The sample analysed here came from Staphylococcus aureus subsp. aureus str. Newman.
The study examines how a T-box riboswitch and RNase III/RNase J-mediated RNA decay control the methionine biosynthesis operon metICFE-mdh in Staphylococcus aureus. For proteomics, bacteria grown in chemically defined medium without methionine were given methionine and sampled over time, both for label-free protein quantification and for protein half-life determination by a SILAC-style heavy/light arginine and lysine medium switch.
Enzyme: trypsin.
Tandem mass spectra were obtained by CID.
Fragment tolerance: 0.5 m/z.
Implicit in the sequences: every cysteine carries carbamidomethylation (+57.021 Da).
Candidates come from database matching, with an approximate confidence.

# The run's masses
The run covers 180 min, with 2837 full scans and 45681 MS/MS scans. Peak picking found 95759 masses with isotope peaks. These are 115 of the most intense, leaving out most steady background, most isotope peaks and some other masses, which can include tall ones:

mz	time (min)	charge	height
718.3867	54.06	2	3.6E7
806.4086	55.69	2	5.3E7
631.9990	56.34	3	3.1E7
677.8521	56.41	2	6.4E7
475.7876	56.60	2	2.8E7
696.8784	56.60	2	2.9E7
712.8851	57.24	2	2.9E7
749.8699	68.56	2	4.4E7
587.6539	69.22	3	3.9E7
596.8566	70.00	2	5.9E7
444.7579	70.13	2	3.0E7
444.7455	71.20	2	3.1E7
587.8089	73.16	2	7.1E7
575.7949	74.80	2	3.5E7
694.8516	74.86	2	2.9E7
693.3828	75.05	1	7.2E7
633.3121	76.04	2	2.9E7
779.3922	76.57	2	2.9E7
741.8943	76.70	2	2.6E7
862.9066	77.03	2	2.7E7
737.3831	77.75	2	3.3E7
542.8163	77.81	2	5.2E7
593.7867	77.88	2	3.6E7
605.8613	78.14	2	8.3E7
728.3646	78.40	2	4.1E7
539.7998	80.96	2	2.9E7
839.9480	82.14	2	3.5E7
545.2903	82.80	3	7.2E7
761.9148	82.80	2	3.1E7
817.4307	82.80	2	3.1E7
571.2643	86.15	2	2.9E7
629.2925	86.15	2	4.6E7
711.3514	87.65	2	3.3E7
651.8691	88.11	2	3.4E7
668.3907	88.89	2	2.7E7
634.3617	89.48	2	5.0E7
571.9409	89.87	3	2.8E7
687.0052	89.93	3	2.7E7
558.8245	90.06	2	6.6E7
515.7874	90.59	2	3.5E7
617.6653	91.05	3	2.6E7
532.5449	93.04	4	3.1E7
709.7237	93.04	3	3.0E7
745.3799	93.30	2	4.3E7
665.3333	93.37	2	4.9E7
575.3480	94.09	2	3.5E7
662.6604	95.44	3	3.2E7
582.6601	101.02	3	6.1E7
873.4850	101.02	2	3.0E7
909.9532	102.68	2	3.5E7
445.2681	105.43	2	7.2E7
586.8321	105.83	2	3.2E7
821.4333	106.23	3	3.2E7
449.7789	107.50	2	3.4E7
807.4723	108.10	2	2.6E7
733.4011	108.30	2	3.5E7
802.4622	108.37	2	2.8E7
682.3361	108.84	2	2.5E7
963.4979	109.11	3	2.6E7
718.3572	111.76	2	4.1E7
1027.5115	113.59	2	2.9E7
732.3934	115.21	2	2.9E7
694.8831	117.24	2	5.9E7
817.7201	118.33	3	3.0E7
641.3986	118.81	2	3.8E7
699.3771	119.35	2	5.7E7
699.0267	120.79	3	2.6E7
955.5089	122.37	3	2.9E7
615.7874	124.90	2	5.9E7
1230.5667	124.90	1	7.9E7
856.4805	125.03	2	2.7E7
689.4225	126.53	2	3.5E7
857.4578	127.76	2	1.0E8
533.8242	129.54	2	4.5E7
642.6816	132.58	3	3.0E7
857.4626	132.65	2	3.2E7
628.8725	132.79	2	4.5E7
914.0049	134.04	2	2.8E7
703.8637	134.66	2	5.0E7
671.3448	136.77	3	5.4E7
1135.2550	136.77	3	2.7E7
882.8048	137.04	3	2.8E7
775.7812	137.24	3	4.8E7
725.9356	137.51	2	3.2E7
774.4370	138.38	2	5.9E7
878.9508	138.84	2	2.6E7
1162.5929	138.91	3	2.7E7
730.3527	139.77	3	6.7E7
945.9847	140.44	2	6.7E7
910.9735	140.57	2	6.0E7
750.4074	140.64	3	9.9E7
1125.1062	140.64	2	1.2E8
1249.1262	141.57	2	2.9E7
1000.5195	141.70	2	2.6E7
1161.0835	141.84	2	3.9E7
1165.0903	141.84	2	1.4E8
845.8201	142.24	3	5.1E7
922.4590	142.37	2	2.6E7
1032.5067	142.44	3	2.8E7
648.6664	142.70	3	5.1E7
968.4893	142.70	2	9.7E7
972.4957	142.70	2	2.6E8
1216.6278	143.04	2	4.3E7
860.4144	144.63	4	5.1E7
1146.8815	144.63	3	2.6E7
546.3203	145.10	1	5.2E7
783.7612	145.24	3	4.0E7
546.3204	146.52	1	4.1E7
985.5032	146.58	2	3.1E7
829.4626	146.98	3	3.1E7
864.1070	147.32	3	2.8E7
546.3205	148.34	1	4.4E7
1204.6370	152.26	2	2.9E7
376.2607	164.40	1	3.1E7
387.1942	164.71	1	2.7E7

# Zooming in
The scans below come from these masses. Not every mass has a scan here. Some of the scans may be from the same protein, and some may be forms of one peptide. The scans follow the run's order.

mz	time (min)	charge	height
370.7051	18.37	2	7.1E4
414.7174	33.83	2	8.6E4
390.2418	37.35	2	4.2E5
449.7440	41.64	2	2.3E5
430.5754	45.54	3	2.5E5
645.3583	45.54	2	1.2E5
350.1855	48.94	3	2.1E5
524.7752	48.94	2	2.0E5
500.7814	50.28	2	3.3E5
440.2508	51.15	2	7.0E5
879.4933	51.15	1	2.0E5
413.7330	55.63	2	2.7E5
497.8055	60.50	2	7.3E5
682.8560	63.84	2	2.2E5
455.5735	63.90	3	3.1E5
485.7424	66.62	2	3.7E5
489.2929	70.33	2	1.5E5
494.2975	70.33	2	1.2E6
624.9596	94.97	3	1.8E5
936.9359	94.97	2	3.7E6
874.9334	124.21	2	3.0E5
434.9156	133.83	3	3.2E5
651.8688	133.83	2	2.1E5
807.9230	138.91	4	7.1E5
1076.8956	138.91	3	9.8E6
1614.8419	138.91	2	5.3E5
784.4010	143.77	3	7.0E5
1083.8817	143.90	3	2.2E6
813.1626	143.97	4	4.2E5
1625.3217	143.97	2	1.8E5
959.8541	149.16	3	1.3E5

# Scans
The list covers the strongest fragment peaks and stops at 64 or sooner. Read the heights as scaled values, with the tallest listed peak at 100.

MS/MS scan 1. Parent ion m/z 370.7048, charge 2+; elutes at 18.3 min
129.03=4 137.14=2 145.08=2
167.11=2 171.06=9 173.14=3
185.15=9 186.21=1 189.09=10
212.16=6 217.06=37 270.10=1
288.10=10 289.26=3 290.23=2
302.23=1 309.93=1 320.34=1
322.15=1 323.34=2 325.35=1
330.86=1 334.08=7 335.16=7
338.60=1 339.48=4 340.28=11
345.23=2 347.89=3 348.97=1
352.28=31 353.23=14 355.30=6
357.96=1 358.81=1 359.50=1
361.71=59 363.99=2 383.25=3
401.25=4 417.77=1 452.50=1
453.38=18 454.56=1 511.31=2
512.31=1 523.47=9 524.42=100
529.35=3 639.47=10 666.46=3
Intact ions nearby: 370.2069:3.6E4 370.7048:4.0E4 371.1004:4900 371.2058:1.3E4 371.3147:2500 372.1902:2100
Peak annotations:
212.16: y2 +GK(+8)
340.28: y3 +Q
453.38: y4 +L
524.42: y5 +A
639.47: y6 +D
217.06: b2 +TD
288.10: b3 +A
401.25: b4 +L
529.35: b5 +Q
383.25: b4-H2O
189.09: a2
361.71: p-H2O^2
454.56: y4 iso1
Best candidate: TDALQGK(+8)
Match confidence: firm
From: Ketol-acid reductoisomerase (NADP(+)) (ilvC, A6QIQ2)

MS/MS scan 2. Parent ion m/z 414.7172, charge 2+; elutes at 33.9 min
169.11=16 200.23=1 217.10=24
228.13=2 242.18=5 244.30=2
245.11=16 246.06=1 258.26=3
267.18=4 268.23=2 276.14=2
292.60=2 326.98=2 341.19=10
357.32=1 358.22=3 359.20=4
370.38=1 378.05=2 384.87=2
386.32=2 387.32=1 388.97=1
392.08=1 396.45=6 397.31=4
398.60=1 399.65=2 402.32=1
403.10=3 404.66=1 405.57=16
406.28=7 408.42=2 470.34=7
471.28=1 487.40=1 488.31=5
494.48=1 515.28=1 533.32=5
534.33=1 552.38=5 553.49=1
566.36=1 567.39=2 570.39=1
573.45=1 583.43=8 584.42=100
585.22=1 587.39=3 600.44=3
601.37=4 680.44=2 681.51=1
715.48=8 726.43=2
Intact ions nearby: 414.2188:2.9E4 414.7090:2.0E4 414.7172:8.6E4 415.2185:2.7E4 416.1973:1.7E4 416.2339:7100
Peak annotations:
242.18: y2 +GR(+10)
584.42: y5 +NEV
715.48: y6 +M
358.22: y6^2
245.11: b2 +LM
359.20: b3 +N
488.31: b4 +E
587.39: b5 +V
567.39: y5-NH3
217.10: a2
341.19: b3-H2O or y3
405.57: p-H2O^2
585.22: y5 iso1
Best candidate: LMNEVGR(+10)
Match confidence: firm
From: Xanthine phosphoribosyltransferase (xpt, A6QE68)

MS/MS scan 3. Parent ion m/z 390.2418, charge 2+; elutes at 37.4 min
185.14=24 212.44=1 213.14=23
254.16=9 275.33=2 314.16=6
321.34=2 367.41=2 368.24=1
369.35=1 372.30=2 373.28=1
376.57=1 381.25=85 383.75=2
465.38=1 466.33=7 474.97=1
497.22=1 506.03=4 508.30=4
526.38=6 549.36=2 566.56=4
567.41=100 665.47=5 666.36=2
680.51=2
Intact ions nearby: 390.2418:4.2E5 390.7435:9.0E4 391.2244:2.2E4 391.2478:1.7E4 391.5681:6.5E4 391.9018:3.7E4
Peak annotations:
254.16: y2 +VK(+8)
466.33: y4 +PD
567.41: y5 +T
680.51: y6 +I
213.14: b2 +VI
314.16: b3 +T
526.38: b5 +PD
549.36: y5-H2O
508.30: b5-H2O
185.14: a2
381.25: p-H2O^2
Best candidate: VITPDVK(+8)
Match confidence: firm
From: Ketol-acid reductoisomerase (NADP(+)) (ilvC, A6QIQ2)

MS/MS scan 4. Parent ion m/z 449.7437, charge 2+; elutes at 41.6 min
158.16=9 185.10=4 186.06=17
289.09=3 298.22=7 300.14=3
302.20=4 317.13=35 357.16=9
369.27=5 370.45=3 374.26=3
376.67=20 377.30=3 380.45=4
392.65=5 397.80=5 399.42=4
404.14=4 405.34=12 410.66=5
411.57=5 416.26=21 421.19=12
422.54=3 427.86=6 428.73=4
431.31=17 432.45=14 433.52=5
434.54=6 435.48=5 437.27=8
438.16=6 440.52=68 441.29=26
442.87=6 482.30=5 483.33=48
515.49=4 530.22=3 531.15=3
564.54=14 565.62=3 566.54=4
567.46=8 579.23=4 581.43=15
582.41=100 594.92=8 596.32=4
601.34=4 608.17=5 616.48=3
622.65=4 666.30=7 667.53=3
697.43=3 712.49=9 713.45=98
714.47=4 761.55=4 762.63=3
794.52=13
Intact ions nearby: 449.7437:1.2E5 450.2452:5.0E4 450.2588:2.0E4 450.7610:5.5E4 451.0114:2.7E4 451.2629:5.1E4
Peak annotations:
185.10: y1 +R(+10)
298.22: y2 +I
369.27: y3 +A
483.33: y4 +N
582.41: y5 +V
713.45: y6 +M
357.16: y6^2
186.06: b2 +NA
317.13: b3 +M
416.26: b4 +V
530.22: b5 +N
601.34: b6 +A
300.14: b3-NH3
697.43: b7-NH3
158.16: a2
289.09: a3
440.52: p-H2O^2
Best candidate: NAMVNAIR(+10)
Match confidence: firm
From: Peptidase T (pepT, A6QF52)

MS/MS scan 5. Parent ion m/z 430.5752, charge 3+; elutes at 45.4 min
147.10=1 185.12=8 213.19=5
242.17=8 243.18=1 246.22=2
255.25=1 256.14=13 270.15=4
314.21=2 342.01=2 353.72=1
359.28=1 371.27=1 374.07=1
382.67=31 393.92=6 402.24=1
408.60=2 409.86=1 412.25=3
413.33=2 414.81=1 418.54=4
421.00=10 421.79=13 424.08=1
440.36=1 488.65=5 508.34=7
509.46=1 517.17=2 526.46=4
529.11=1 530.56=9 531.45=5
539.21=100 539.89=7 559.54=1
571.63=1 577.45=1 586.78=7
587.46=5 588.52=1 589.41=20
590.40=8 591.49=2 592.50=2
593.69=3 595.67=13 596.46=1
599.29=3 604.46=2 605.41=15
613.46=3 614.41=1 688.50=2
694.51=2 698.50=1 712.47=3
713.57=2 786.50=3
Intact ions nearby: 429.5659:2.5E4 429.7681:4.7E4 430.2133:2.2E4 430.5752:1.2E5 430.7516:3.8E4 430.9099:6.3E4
Against scan 3, this peptide measures about 510.23 Da heavier. Recurring here: that scan's b2, b3 and b5.
Peak annotations:
382.67: y6^2
539.21: y9^2 +TPD
595.67: y10^2 +I
213.19: b2 +VI
314.21: b3 +T
526.46: b5 +PD
530.56: y9-H2O^2
508.34: b5-H2O
185.12: a2
509.46: b5-H2O iso1
Best candidate: VITPDVK(+8)ENMK(+8)
Match confidence: firm
From: Ketol-acid reductoisomerase (NADP(+)) (ilvC, A6QIQ2)

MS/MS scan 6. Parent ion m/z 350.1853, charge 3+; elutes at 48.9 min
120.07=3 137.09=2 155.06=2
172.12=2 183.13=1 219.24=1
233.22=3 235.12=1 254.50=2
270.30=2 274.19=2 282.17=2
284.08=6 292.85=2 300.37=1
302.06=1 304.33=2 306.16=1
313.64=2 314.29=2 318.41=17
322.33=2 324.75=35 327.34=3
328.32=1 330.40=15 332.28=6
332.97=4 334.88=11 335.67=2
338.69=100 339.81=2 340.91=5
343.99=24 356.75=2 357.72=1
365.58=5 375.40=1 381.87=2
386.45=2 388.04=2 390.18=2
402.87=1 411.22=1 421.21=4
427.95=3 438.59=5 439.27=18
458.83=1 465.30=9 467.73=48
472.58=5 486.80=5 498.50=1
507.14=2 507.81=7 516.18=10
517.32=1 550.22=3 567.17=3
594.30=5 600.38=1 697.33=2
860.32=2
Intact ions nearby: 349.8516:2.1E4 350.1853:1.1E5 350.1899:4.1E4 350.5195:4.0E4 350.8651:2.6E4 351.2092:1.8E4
Peak annotations:
318.41: y2 +YK(+8)
465.30: y3 +F
233.22: y3^2
594.30: y4 +E
467.73: y7^2 +GFK(+8)
292.85: b5^2
120.07: imm(F)
Best candidate: NGFK(+8)EFYK(+8)
Match confidence: firm
From: Ketol-acid reductoisomerase (NADP(+)) (ilvC, A6QIQ2)

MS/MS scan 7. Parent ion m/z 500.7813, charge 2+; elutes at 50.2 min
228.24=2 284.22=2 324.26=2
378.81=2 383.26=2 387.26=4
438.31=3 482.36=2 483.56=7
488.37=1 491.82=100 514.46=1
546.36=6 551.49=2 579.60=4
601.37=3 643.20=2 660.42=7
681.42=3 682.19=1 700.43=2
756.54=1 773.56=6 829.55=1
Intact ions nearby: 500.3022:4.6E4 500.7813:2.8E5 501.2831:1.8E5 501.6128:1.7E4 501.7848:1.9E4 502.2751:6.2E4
Peak annotations:
284.22: y2 +EK(+8)
383.26: y3 +V
546.36: y4 +Y
660.42: y5 +N
773.56: y6 +L
387.26: y6^2
228.24: b2 +QV
324.26: b3-NH3
438.31: b4-NH3
601.37: b5-NH3
700.43: b6-NH3
491.82: p-H2O^2
Best candidate: QVLNYVEK(+8)
Match confidence: firm
From: Molybdenum ABC transporter, periplasmic molybdate-binding protein (modA, A0A0H3K9Z9)

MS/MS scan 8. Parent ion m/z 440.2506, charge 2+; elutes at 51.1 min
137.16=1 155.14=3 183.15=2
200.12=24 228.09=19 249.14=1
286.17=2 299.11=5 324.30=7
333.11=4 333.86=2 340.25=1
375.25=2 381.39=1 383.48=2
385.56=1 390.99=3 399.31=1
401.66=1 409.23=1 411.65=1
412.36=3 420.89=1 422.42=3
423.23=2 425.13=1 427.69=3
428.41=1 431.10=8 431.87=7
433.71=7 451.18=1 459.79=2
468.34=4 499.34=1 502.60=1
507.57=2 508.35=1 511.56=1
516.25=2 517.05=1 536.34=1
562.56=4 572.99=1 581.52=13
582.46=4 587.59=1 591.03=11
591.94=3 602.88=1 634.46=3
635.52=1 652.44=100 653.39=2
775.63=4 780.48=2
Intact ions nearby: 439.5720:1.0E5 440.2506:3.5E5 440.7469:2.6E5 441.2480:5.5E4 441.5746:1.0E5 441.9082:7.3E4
Peak annotations:
468.34: y4
581.52: y5 +L
652.44: y6 +A
383.48: y7^2 +I
228.09: b2 +NI
299.11: b3 +A
412.36: b4 +L
200.12: a2 or y2-H2O
582.46: y5 iso1
653.39: y6 iso1
Best candidate: NIALSYAK
Match confidence: firm
From: Ketol-acid reductoisomerase (NADP(+)) (ilvC, A6QIQ2)

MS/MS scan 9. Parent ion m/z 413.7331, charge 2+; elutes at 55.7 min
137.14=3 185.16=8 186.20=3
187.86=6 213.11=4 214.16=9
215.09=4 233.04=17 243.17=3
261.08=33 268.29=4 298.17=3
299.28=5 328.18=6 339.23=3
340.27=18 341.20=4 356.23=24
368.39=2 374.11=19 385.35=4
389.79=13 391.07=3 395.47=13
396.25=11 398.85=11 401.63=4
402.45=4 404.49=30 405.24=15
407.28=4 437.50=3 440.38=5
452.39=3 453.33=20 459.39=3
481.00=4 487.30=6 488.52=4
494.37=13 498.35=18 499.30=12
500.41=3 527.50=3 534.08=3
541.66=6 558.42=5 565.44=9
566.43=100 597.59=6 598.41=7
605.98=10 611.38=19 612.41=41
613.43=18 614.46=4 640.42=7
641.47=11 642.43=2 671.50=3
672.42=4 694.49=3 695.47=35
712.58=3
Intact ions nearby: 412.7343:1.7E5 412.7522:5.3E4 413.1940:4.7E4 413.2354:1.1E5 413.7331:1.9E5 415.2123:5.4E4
Peak annotations:
340.27: y3 +GQK(+8)
453.33: y4 +L
566.43: y5 +L
695.47: y6 +E
261.08: b2 +ME
374.11: b3 +L
487.30: b4 +L
672.42: b6 +GQ
137.14: y1-H2O
243.17: b2-H2O
356.23: b3-H2O
233.04: a2
Best candidate: MELLGQK(+8)
Match confidence: firm
From: Xanthine phosphoribosyltransferase (xpt, A6QE68)

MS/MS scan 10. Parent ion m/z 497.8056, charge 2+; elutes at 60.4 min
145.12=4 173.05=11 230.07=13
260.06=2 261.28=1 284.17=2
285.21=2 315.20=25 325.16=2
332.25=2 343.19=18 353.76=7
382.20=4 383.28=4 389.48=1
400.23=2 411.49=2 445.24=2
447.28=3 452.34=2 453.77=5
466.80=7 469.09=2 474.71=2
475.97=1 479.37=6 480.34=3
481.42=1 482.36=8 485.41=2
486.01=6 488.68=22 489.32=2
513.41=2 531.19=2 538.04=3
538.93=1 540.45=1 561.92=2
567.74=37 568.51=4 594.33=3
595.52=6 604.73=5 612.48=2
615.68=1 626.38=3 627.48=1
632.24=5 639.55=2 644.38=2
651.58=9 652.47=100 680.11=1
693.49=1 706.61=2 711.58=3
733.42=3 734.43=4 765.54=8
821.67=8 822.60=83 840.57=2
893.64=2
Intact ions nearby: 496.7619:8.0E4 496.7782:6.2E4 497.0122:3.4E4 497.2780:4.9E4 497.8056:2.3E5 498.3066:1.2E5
Peak annotations:
284.17: y2 +EK(+8)
482.36: y4 +VV
595.52: y5 +I
652.47: y6 +G
765.54: y7 +I
822.60: y8 +G
893.64: y9 +A
447.28: y9^2
173.05: b2 +TA
230.07: b3 +G
343.19: b4 +I
400.23: b5 +G
513.41: b6 +I
612.48: b7 +V
711.58: b8 +V
840.57: b9 +E
382.20: b5-H2O
594.33: b7-H2O
145.12: a2
315.20: a4
488.68: p-H2O^2
Best candidate: TAGIGIVVEK(+8)
Match confidence: firm
From: Xanthine phosphoribosyltransferase (xpt, A6QE68)

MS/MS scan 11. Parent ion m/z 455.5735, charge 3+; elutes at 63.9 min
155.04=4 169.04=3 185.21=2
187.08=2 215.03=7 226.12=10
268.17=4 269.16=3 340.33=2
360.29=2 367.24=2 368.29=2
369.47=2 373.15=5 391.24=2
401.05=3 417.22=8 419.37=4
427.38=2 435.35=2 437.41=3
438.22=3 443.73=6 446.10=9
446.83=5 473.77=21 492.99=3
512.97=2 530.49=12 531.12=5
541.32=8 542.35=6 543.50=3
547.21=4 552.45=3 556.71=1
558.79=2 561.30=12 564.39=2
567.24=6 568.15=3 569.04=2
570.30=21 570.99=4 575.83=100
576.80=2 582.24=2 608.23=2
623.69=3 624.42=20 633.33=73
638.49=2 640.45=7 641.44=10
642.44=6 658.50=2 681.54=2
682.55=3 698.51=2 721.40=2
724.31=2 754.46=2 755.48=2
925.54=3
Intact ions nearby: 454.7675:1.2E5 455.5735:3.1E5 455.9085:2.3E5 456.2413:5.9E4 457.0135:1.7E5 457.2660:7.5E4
Peak annotations:
155.04: y1 +K(+8)
226.12: y2 +A
582.24: y5 +QID
417.22: y7^2 +NH
473.77: y8^2 +L
547.21: y9^2 +F
575.83: y10^2 +G
633.33: y11^2 +D
215.03: b2 +VD
570.30: b10^2
624.42: y11-H2O^2
561.30: b10-H2O^2
187.08: a2
Best candidate: VDGFLNHQIDAK(+8)
Match confidence: firm
From: Xanthine phosphoribosyltransferase (xpt, A6QE68)

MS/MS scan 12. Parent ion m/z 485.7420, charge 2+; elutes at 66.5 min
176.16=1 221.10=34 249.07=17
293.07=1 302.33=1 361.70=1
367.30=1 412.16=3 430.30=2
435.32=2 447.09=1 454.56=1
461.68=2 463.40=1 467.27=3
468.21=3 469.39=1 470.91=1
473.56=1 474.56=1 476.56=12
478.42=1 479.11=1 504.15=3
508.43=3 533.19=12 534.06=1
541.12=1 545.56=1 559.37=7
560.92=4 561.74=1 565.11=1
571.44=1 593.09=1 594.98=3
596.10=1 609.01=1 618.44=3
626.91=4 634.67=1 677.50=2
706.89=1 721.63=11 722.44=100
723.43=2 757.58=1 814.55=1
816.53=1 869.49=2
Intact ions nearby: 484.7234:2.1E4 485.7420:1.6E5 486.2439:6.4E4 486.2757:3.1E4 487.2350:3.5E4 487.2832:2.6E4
Peak annotations:
430.30: y3 +QFK(+8)
559.37: y4 +E
722.44: y5 +Y
249.07: b2 +TF
412.16: b3 +Y
221.10: a2
476.56: p-H2O^2
723.43: y5 iso1
Best candidate: TFYEQFK(+8)
Match confidence: firm
From: Xanthine phosphoribosyltransferase (xpt, A6QE68)

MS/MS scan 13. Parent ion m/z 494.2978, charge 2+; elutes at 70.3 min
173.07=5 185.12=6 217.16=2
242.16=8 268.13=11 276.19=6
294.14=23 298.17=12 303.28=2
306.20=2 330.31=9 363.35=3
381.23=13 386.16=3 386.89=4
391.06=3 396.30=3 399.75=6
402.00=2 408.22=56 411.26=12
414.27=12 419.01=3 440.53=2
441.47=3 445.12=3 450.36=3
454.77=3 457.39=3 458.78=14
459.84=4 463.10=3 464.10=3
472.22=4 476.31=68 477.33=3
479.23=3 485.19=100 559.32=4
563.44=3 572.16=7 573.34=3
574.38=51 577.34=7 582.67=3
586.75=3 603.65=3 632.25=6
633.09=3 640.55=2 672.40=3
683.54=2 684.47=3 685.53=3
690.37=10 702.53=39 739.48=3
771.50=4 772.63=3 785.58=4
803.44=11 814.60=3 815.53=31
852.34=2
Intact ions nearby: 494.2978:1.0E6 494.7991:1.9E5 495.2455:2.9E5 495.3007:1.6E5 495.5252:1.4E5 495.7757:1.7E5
Peak annotations:
185.12: y1 +R(+10)
298.17: y2 +I
411.26: y3 +I
574.38: y4 +Y
702.53: y5 +Q
815.53: y6 +L
408.22: y6^2
458.78: y7^2 +T
173.07: b2 +AT
414.27: b4 +LQ
577.34: b5 +Y
690.37: b6 +I
803.44: b7 +I
268.13: b3-H2O
396.30: b4-H2O
559.32: b5-H2O
672.40: b6-H2O
485.19: p-H2O^2
Best candidate: ATLQYIIR(+10)
Match confidence: firm
From: Peptidase T (pepT, A6QF52)

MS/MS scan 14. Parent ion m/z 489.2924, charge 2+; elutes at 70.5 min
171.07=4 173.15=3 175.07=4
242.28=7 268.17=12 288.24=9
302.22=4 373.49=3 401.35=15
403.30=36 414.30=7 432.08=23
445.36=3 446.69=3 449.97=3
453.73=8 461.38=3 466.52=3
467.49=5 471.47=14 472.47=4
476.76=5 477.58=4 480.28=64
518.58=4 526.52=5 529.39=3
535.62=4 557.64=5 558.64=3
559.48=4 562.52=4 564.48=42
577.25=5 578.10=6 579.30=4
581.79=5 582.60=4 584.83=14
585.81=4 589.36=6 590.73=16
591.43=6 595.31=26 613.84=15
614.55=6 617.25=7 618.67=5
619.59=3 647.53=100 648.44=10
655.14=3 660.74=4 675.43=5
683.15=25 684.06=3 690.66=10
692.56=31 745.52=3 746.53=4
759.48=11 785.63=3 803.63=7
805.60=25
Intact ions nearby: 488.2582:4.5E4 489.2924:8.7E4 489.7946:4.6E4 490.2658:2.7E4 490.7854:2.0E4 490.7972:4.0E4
Relative to scan 13, this peptide measures about 10.01 Da lighter. The peaks in common include scan 13's b2, b4 and b7. Shifted by that mass: that scan's y2 to 288.24, y3 to 401.35, y4 to 564.48, y5 to 692.56, y6 to 805.60.
Peak annotations:
288.24: y2 +IR
401.35: y3 +I
564.48: y4 +Y
692.56: y5 +Q
805.60: y6 +L
403.30: y6^2
173.15: b2 +AT
414.30: b4 +LQ
803.63: b7 +YII
268.17: b3-H2O
559.48: b5-H2O
785.63: b7-H2O
480.28: p-H2O^2
Best candidate: ATLQYIIR
Match confidence: firm
From: Peptidase T (pepT, A6QF52)

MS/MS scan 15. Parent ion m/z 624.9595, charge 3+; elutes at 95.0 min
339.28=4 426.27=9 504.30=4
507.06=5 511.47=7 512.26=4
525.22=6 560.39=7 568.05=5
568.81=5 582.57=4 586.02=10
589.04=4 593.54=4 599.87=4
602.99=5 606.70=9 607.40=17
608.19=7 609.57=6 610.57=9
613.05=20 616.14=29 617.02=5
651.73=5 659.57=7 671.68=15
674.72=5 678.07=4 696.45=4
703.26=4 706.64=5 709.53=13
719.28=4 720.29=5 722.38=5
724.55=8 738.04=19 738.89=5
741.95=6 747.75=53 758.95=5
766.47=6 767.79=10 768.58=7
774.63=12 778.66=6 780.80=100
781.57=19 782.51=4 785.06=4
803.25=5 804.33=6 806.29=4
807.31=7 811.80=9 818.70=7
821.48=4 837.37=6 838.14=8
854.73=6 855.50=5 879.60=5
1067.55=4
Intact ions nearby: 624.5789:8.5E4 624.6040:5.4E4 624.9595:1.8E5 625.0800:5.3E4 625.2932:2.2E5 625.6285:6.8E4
Peak annotations:
339.28: y3 +GPR(+10)
426.27: y4 +S
525.22: y5 +V
504.30: y9^2
568.81: y10^2 +E
811.80: y15^2
724.55: b13^2
767.79: b14^2 +S
Best candidate: YSISNTAEFGDYVSGPR(+10)
Match confidence: good
From: Ketol-acid reductoisomerase (NADP(+)) (ilvC, A6QIQ2)

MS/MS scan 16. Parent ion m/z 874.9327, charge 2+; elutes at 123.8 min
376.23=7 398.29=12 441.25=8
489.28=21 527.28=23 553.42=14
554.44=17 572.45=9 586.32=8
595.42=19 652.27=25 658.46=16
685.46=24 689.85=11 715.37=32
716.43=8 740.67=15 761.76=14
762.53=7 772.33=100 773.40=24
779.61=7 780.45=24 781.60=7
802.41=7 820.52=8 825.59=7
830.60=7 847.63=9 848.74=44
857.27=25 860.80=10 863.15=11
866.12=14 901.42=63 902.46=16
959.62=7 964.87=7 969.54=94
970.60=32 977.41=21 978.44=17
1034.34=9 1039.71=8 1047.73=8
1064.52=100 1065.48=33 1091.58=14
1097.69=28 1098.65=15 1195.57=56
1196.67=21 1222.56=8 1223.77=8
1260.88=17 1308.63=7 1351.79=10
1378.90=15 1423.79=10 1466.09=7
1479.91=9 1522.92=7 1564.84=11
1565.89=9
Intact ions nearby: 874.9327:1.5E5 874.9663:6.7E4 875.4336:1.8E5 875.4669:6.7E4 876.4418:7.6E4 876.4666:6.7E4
Peak annotations:
398.29: y3 +NVR(+10)
527.28: y4 +E
658.46: y5 +M
715.37: y6 +G
772.33: y7 +G
901.42: y8 +E
1064.52: y9 +Y
1195.57: y10 +M
1308.63: y11 +L
1423.79: y12 +D
1522.92: y13 +V
441.25: b4
554.44: b5 +L
685.46: b6 +M
977.41: b8 +YE
1091.58: b10 +GG
1222.56: b11 +M
1351.79: b12 +E
1564.84: b14 +NV
830.60: b7-H2O
959.62: b8-H2O
820.52: a7
866.12: p-H2O^2
716.43: y6 iso1
773.40: y7 iso1
902.46: y8 iso1
978.44: b8 iso1
1065.48: y9 iso1
1196.67: y10 iso1
1565.89: b14 iso1
Best candidate: LIVDLMYEGGMENVR(+10)
Match confidence: firm
From: Ketol-acid reductoisomerase (NADP(+)) (ilvC, A6QIQ2)

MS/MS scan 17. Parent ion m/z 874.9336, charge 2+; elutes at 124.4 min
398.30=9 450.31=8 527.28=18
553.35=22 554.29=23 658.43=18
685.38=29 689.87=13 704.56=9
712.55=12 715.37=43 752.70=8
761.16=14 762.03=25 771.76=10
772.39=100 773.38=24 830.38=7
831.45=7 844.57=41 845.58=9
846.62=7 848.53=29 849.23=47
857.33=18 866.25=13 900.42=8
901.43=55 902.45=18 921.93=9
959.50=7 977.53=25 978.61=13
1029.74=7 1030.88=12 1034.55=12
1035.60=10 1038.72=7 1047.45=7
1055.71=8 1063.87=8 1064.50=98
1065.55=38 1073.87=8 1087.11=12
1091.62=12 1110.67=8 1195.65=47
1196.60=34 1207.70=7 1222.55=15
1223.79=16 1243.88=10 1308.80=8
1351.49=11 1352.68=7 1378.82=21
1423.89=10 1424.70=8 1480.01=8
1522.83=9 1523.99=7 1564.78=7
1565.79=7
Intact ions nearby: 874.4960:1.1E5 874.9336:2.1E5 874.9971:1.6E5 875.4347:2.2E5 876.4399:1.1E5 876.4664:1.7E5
The same precursor as scan 16. Recurring here: that scan's y4, y5, y6, y7, y8, y9, y10 and y13.
Peak annotations:
398.30: y3 +NVR(+10)
527.28: y4 +E
658.43: y5 +M
715.37: y6 +G
772.39: y7 +G
901.43: y8 +E
1064.50: y9 +Y
1195.65: y10 +M
712.55: y12^2 +DL
1522.83: y13 +V
762.03: y13^2
554.29: b5
685.38: b6 +M
848.53: b7 +Y
977.53: b8 +E
1034.55: b9 +G
1091.62: b10 +G
1222.55: b11 +M
1564.78: b14 +ENV
1047.45: y9-NH3
830.38: b7-H2O
831.45: b7-NH3
959.50: b8-H2O
866.25: p-H2O^2
773.38: y7 iso1
902.45: y8 iso1
978.61: b8 iso1
1035.60: b9 iso1
1065.55: y9 iso1
1196.60: y10 iso1
1523.99: y13 iso1
1565.79: b14 iso1
Best candidate: LIVDLMYEGGMENVR(+10)
Match confidence: firm
From: Ketol-acid reductoisomerase (NADP(+)) (ilvC, A6QIQ2)

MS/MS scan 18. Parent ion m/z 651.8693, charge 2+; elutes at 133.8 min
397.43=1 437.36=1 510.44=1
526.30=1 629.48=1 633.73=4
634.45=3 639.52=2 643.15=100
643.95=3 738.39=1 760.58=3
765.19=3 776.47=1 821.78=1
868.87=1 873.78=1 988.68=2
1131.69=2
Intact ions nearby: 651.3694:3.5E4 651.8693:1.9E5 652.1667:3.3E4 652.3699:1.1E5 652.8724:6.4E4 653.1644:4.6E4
Peak annotations:
397.43: y3 +LEK(+8)
510.44: y4 +L
760.58: y6 +LH
988.68: y8 +DL
629.48: y5-H2O
526.30: b4-NH3
776.47: b6-NH3
1131.69: b9-NH3
643.15: p-H2O^2
Best candidate: QWDLLHLLEK(+8)
Match confidence: firm
From: Peptidase T (pepT, A6QF52)

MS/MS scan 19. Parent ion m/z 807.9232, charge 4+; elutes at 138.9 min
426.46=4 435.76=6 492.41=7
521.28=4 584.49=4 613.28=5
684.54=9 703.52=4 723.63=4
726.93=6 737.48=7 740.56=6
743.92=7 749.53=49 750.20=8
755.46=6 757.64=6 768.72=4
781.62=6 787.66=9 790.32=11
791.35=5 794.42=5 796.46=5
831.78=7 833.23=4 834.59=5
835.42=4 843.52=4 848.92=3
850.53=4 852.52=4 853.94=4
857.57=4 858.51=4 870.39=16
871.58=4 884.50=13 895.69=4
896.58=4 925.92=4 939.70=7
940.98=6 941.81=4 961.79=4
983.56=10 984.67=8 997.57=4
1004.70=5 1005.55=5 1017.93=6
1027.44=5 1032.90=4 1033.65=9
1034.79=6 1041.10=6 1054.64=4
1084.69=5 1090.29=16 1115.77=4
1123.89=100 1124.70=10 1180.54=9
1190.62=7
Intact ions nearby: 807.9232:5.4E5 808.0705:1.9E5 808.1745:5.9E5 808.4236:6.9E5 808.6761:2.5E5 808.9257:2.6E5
Peak annotations:
737.48: y6
850.53: y7 +I
1123.89: y19^2
749.53: y19^3
1180.54: y20^2 +L
870.39: b8
983.56: b9 +L
871.58: b8 iso1
Best candidate: QADVIMVLLPDEIQGDVYK(+8)NEIEPNLEK(+8)
Match confidence: good
From: Ketol-acid reductoisomerase (NADP(+)) (ilvC, A6QIQ2)

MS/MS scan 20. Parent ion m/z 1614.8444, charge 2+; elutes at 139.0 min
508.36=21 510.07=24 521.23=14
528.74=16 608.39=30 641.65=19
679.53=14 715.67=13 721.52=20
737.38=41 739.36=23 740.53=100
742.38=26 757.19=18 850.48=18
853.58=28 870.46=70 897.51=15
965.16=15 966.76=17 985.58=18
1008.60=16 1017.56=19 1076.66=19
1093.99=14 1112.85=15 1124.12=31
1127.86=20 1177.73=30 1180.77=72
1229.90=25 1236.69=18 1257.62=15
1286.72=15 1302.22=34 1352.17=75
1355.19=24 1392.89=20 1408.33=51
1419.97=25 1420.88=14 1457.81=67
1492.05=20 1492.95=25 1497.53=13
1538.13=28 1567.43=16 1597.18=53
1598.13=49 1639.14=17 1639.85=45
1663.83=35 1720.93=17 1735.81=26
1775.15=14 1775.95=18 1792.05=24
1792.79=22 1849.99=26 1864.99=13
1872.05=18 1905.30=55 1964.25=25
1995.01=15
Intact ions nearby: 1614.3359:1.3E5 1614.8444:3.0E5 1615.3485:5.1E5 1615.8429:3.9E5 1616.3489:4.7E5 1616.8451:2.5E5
Same neutral mass as scan 19, in a different charge state and at about the same time. Recurring here: that scan's b8, y6 and y7.
Peak annotations:
608.39: y5
737.38: y6 +E
850.48: y7 +I
1392.89: y11
1663.83: y14 +GDV
1792.05: y15 +Q
1017.56: y17^2 +EI
1236.69: y21^2
1352.17: y23^2 +MV
1408.33: y24^2 +I
1457.81: y25^2 +V
870.46: b8
1008.60: y17-H2O^2
739.36: b7-H2O
853.58: b8-NH3
1177.73: b11-H2O
1720.93: b16-NH3
Best candidate: QADVIMVLLPDEIQGDVYK(+8)NEIEPNLEK(+8)
Match confidence: firm
From: Ketol-acid reductoisomerase (NADP(+)) (ilvC, A6QIQ2)

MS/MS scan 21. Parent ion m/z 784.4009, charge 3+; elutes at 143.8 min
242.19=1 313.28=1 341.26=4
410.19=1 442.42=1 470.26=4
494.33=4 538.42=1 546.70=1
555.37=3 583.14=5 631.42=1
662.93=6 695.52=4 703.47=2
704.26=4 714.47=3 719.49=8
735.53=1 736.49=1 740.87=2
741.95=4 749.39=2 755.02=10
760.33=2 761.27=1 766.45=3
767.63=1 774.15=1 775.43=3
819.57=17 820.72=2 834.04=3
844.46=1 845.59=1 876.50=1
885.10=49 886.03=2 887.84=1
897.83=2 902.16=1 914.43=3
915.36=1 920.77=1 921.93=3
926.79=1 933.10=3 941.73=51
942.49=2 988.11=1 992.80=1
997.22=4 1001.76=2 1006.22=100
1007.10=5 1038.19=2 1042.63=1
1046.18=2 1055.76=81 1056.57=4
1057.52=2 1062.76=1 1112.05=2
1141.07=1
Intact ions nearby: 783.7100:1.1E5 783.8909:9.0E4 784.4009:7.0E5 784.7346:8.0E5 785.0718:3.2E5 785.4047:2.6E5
Peak annotations:
494.33: y4
662.93: y10^2
719.49: y11^2 +I
755.02: y12^2 +A
819.57: y13^2 +E
885.10: y14^2 +M
941.73: y15^2 +I
1006.22: y16^2 +E
1055.76: y17^2 +V
341.26: b4
470.26: b5 +E
714.47: b7 +IM
914.43: b9 +EA
555.37: a6
915.36: b9 iso1
Best candidate: AGIVEIMEAICYLQEHPEIK(+8)
Match confidence: firm
From: Peptidase T (pepT, A6QF52)

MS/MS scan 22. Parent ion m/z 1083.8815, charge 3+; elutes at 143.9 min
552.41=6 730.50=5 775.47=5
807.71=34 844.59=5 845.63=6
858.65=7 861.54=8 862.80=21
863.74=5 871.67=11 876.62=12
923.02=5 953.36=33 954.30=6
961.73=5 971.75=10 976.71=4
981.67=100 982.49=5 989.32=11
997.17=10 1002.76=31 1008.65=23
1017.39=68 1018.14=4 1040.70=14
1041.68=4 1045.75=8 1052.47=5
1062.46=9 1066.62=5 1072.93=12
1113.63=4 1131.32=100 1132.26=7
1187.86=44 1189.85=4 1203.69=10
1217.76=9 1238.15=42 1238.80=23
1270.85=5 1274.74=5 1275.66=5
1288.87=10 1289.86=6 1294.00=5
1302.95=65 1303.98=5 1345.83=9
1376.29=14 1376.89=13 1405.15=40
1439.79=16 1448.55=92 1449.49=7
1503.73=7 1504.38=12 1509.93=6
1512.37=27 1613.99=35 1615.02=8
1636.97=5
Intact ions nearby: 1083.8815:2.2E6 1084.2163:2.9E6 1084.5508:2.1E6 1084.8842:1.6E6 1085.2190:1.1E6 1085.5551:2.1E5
Peak annotations:
552.41: y4
1040.70: y8
1203.69: y9 +Y
1274.74: y10 +A
1613.99: y13 +PEL
807.71: y13^2
871.67: y14^2 +Q
953.36: y15^2 +Y
981.67: y16^2 +G
1017.39: y17^2 +A
1131.32: y19^2 +VE
1187.86: y20^2 +L
1238.15: y21^2 +T
1302.95: y22^2 +E
1376.29: y23^2 +F
1405.15: y24^2 +G
1448.55: y25^2 +S
1512.37: y26^2 +Q
775.47: b7
876.62: b8 +T
1217.76: b11 +LVE
1288.87: b12 +A
1345.83: b13 +G
1636.97: b15 +YQ
1072.93: y18-H2O^2
971.75: b9-H2O
1270.85: b12-H2O
961.73: a9
1189.85: a11
1041.68: y8 iso1
1289.86: b12 iso1
1615.02: y13 iso1
Best candidate: LIQSGFETLVEAGYQPELAYFEVLHEMK(+8)
Match confidence: firm
From: Ketol-acid reductoisomerase (NADP(+)) (ilvC, A6QIQ2)

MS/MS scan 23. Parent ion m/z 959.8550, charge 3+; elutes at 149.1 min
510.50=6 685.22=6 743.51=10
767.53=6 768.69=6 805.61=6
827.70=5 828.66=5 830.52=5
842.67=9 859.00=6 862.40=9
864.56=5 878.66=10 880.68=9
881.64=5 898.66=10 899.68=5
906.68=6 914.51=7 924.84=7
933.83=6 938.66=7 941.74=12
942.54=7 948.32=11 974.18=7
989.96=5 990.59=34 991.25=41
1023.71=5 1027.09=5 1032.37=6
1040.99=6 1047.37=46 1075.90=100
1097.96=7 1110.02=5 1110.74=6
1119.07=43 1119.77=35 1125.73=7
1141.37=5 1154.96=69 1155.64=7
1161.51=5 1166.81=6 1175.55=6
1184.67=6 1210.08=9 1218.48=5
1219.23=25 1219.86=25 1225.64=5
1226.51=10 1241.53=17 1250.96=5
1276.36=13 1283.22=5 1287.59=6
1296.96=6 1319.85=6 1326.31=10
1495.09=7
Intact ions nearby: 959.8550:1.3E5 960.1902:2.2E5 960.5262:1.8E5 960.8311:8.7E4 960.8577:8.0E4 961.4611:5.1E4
Peak annotations:
743.51: y6
842.67: y7 +V
1241.53: y10 +HFD
906.68: y16^2
990.59: y18^2 +AP
1047.37: y19^2 +I
1075.90: y20^2 +G
1119.07: y21^2 +S
1154.96: y22^2 +A
1219.23: y23^2 +E
1326.31: y25^2 +TI
898.66: b9
1250.96: b13
767.53: b8-H2O
880.68: b9-H2O
941.74: a10
862.40: y15-H2O^2 or y15-NH3^2
878.66: b18-H2O^2 or y25-H2O^3
881.64: b9-H2O iso1
899.68: b9 iso1
Best candidate: ILTIEASGIAPAIMAALHFDVPCLFAK(+8)
Match confidence: good
From: Xanthine phosphoribosyltransferase (xpt, A6QE68)

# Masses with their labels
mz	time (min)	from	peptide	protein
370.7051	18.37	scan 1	TDALQGK(+8)	ilvC
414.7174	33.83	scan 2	LMNEVGR(+10)	xpt
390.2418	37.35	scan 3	VITPDVK(+8)	ilvC
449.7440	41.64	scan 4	NAMVNAIR(+10)	pepT
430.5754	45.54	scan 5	VITPDVK(+8)ENMK(+8)	ilvC
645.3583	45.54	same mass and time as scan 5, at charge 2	VITPDVK(+8)ENMK(+8)	ilvC
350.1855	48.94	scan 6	NGFK(+8)EFYK(+8)	ilvC
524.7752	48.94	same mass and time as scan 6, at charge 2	NGFK(+8)EFYK(+8)	ilvC
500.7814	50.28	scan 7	QVLNYVEK(+8)	modA
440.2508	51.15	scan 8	NIALSYAK	ilvC
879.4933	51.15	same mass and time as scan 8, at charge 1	NIALSYAK	ilvC
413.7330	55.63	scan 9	MELLGQK(+8)	xpt
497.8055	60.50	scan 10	TAGIGIVVEK(+8)	xpt
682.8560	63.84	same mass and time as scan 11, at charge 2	VDGFLNHQIDAK(+8)	xpt
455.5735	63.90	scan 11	VDGFLNHQIDAK(+8)	xpt
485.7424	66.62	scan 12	TFYEQFK(+8)	xpt
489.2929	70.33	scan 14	ATLQYIIR	pepT
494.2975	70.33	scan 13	ATLQYIIR(+10)	pepT
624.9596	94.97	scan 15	YSISNTAEFGDYVSGPR(+10)	ilvC
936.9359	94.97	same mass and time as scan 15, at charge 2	YSISNTAEFGDYVSGPR(+10)	ilvC
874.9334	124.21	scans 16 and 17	LIVDLMYEGGMENVR(+10)	ilvC
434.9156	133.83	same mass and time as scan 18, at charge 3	QWDLLHLLEK(+8)	pepT
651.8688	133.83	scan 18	QWDLLHLLEK(+8)	pepT
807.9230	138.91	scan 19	QADVIMVLLPDEIQGDVYK(+8)NEIEPNLEK(+8)	ilvC
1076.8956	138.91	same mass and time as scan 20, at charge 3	QADVIMVLLPDEIQGDVYK(+8)NEIEPNLEK(+8)	ilvC
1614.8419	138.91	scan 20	QADVIMVLLPDEIQGDVYK(+8)NEIEPNLEK(+8)	ilvC
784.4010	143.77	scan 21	AGIVEIMEAICYLQEHPEIK(+8)	pepT
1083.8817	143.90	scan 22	LIQSGFETLVEAGYQPELAYFEVLHEMK(+8)	ilvC
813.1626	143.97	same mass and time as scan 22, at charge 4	LIQSGFETLVEAGYQPELAYFEVLHEMK(+8)	ilvC
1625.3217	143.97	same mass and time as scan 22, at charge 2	LIQSGFETLVEAGYQPELAYFEVLHEMK(+8)	ilvC
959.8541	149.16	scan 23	ILTIEASGIAPAIMAALHFDVPCLFAK(+8)	xpt

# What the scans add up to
- Scans 1, 3, 5, 6, 8, 15, 16, 17, 19, 20 and 22: 9 peptides of Ketol-acid reductoisomerase (NADP(+)) (ilvC, A6QIQ2). These scans cover residues 12-18, 72-99, 162-169, 205-275 and 296-303 of its 334 residues.
- Scans 2, 9, 10, 11, 12 and 23: 6 peptides of Xanthine phosphoribosyltransferase (xpt, A6QE68). These scans cover residues 1-7, 22-47, 54-80 and 147-156 of its 192 residues.
- Scans 4, 13, 14, 18 and 21: 4 peptides of Peptidase T (pepT, A6QF52). These scans cover residues 32-41, 143-162, 230-237 and 274-281 of its 408 residues.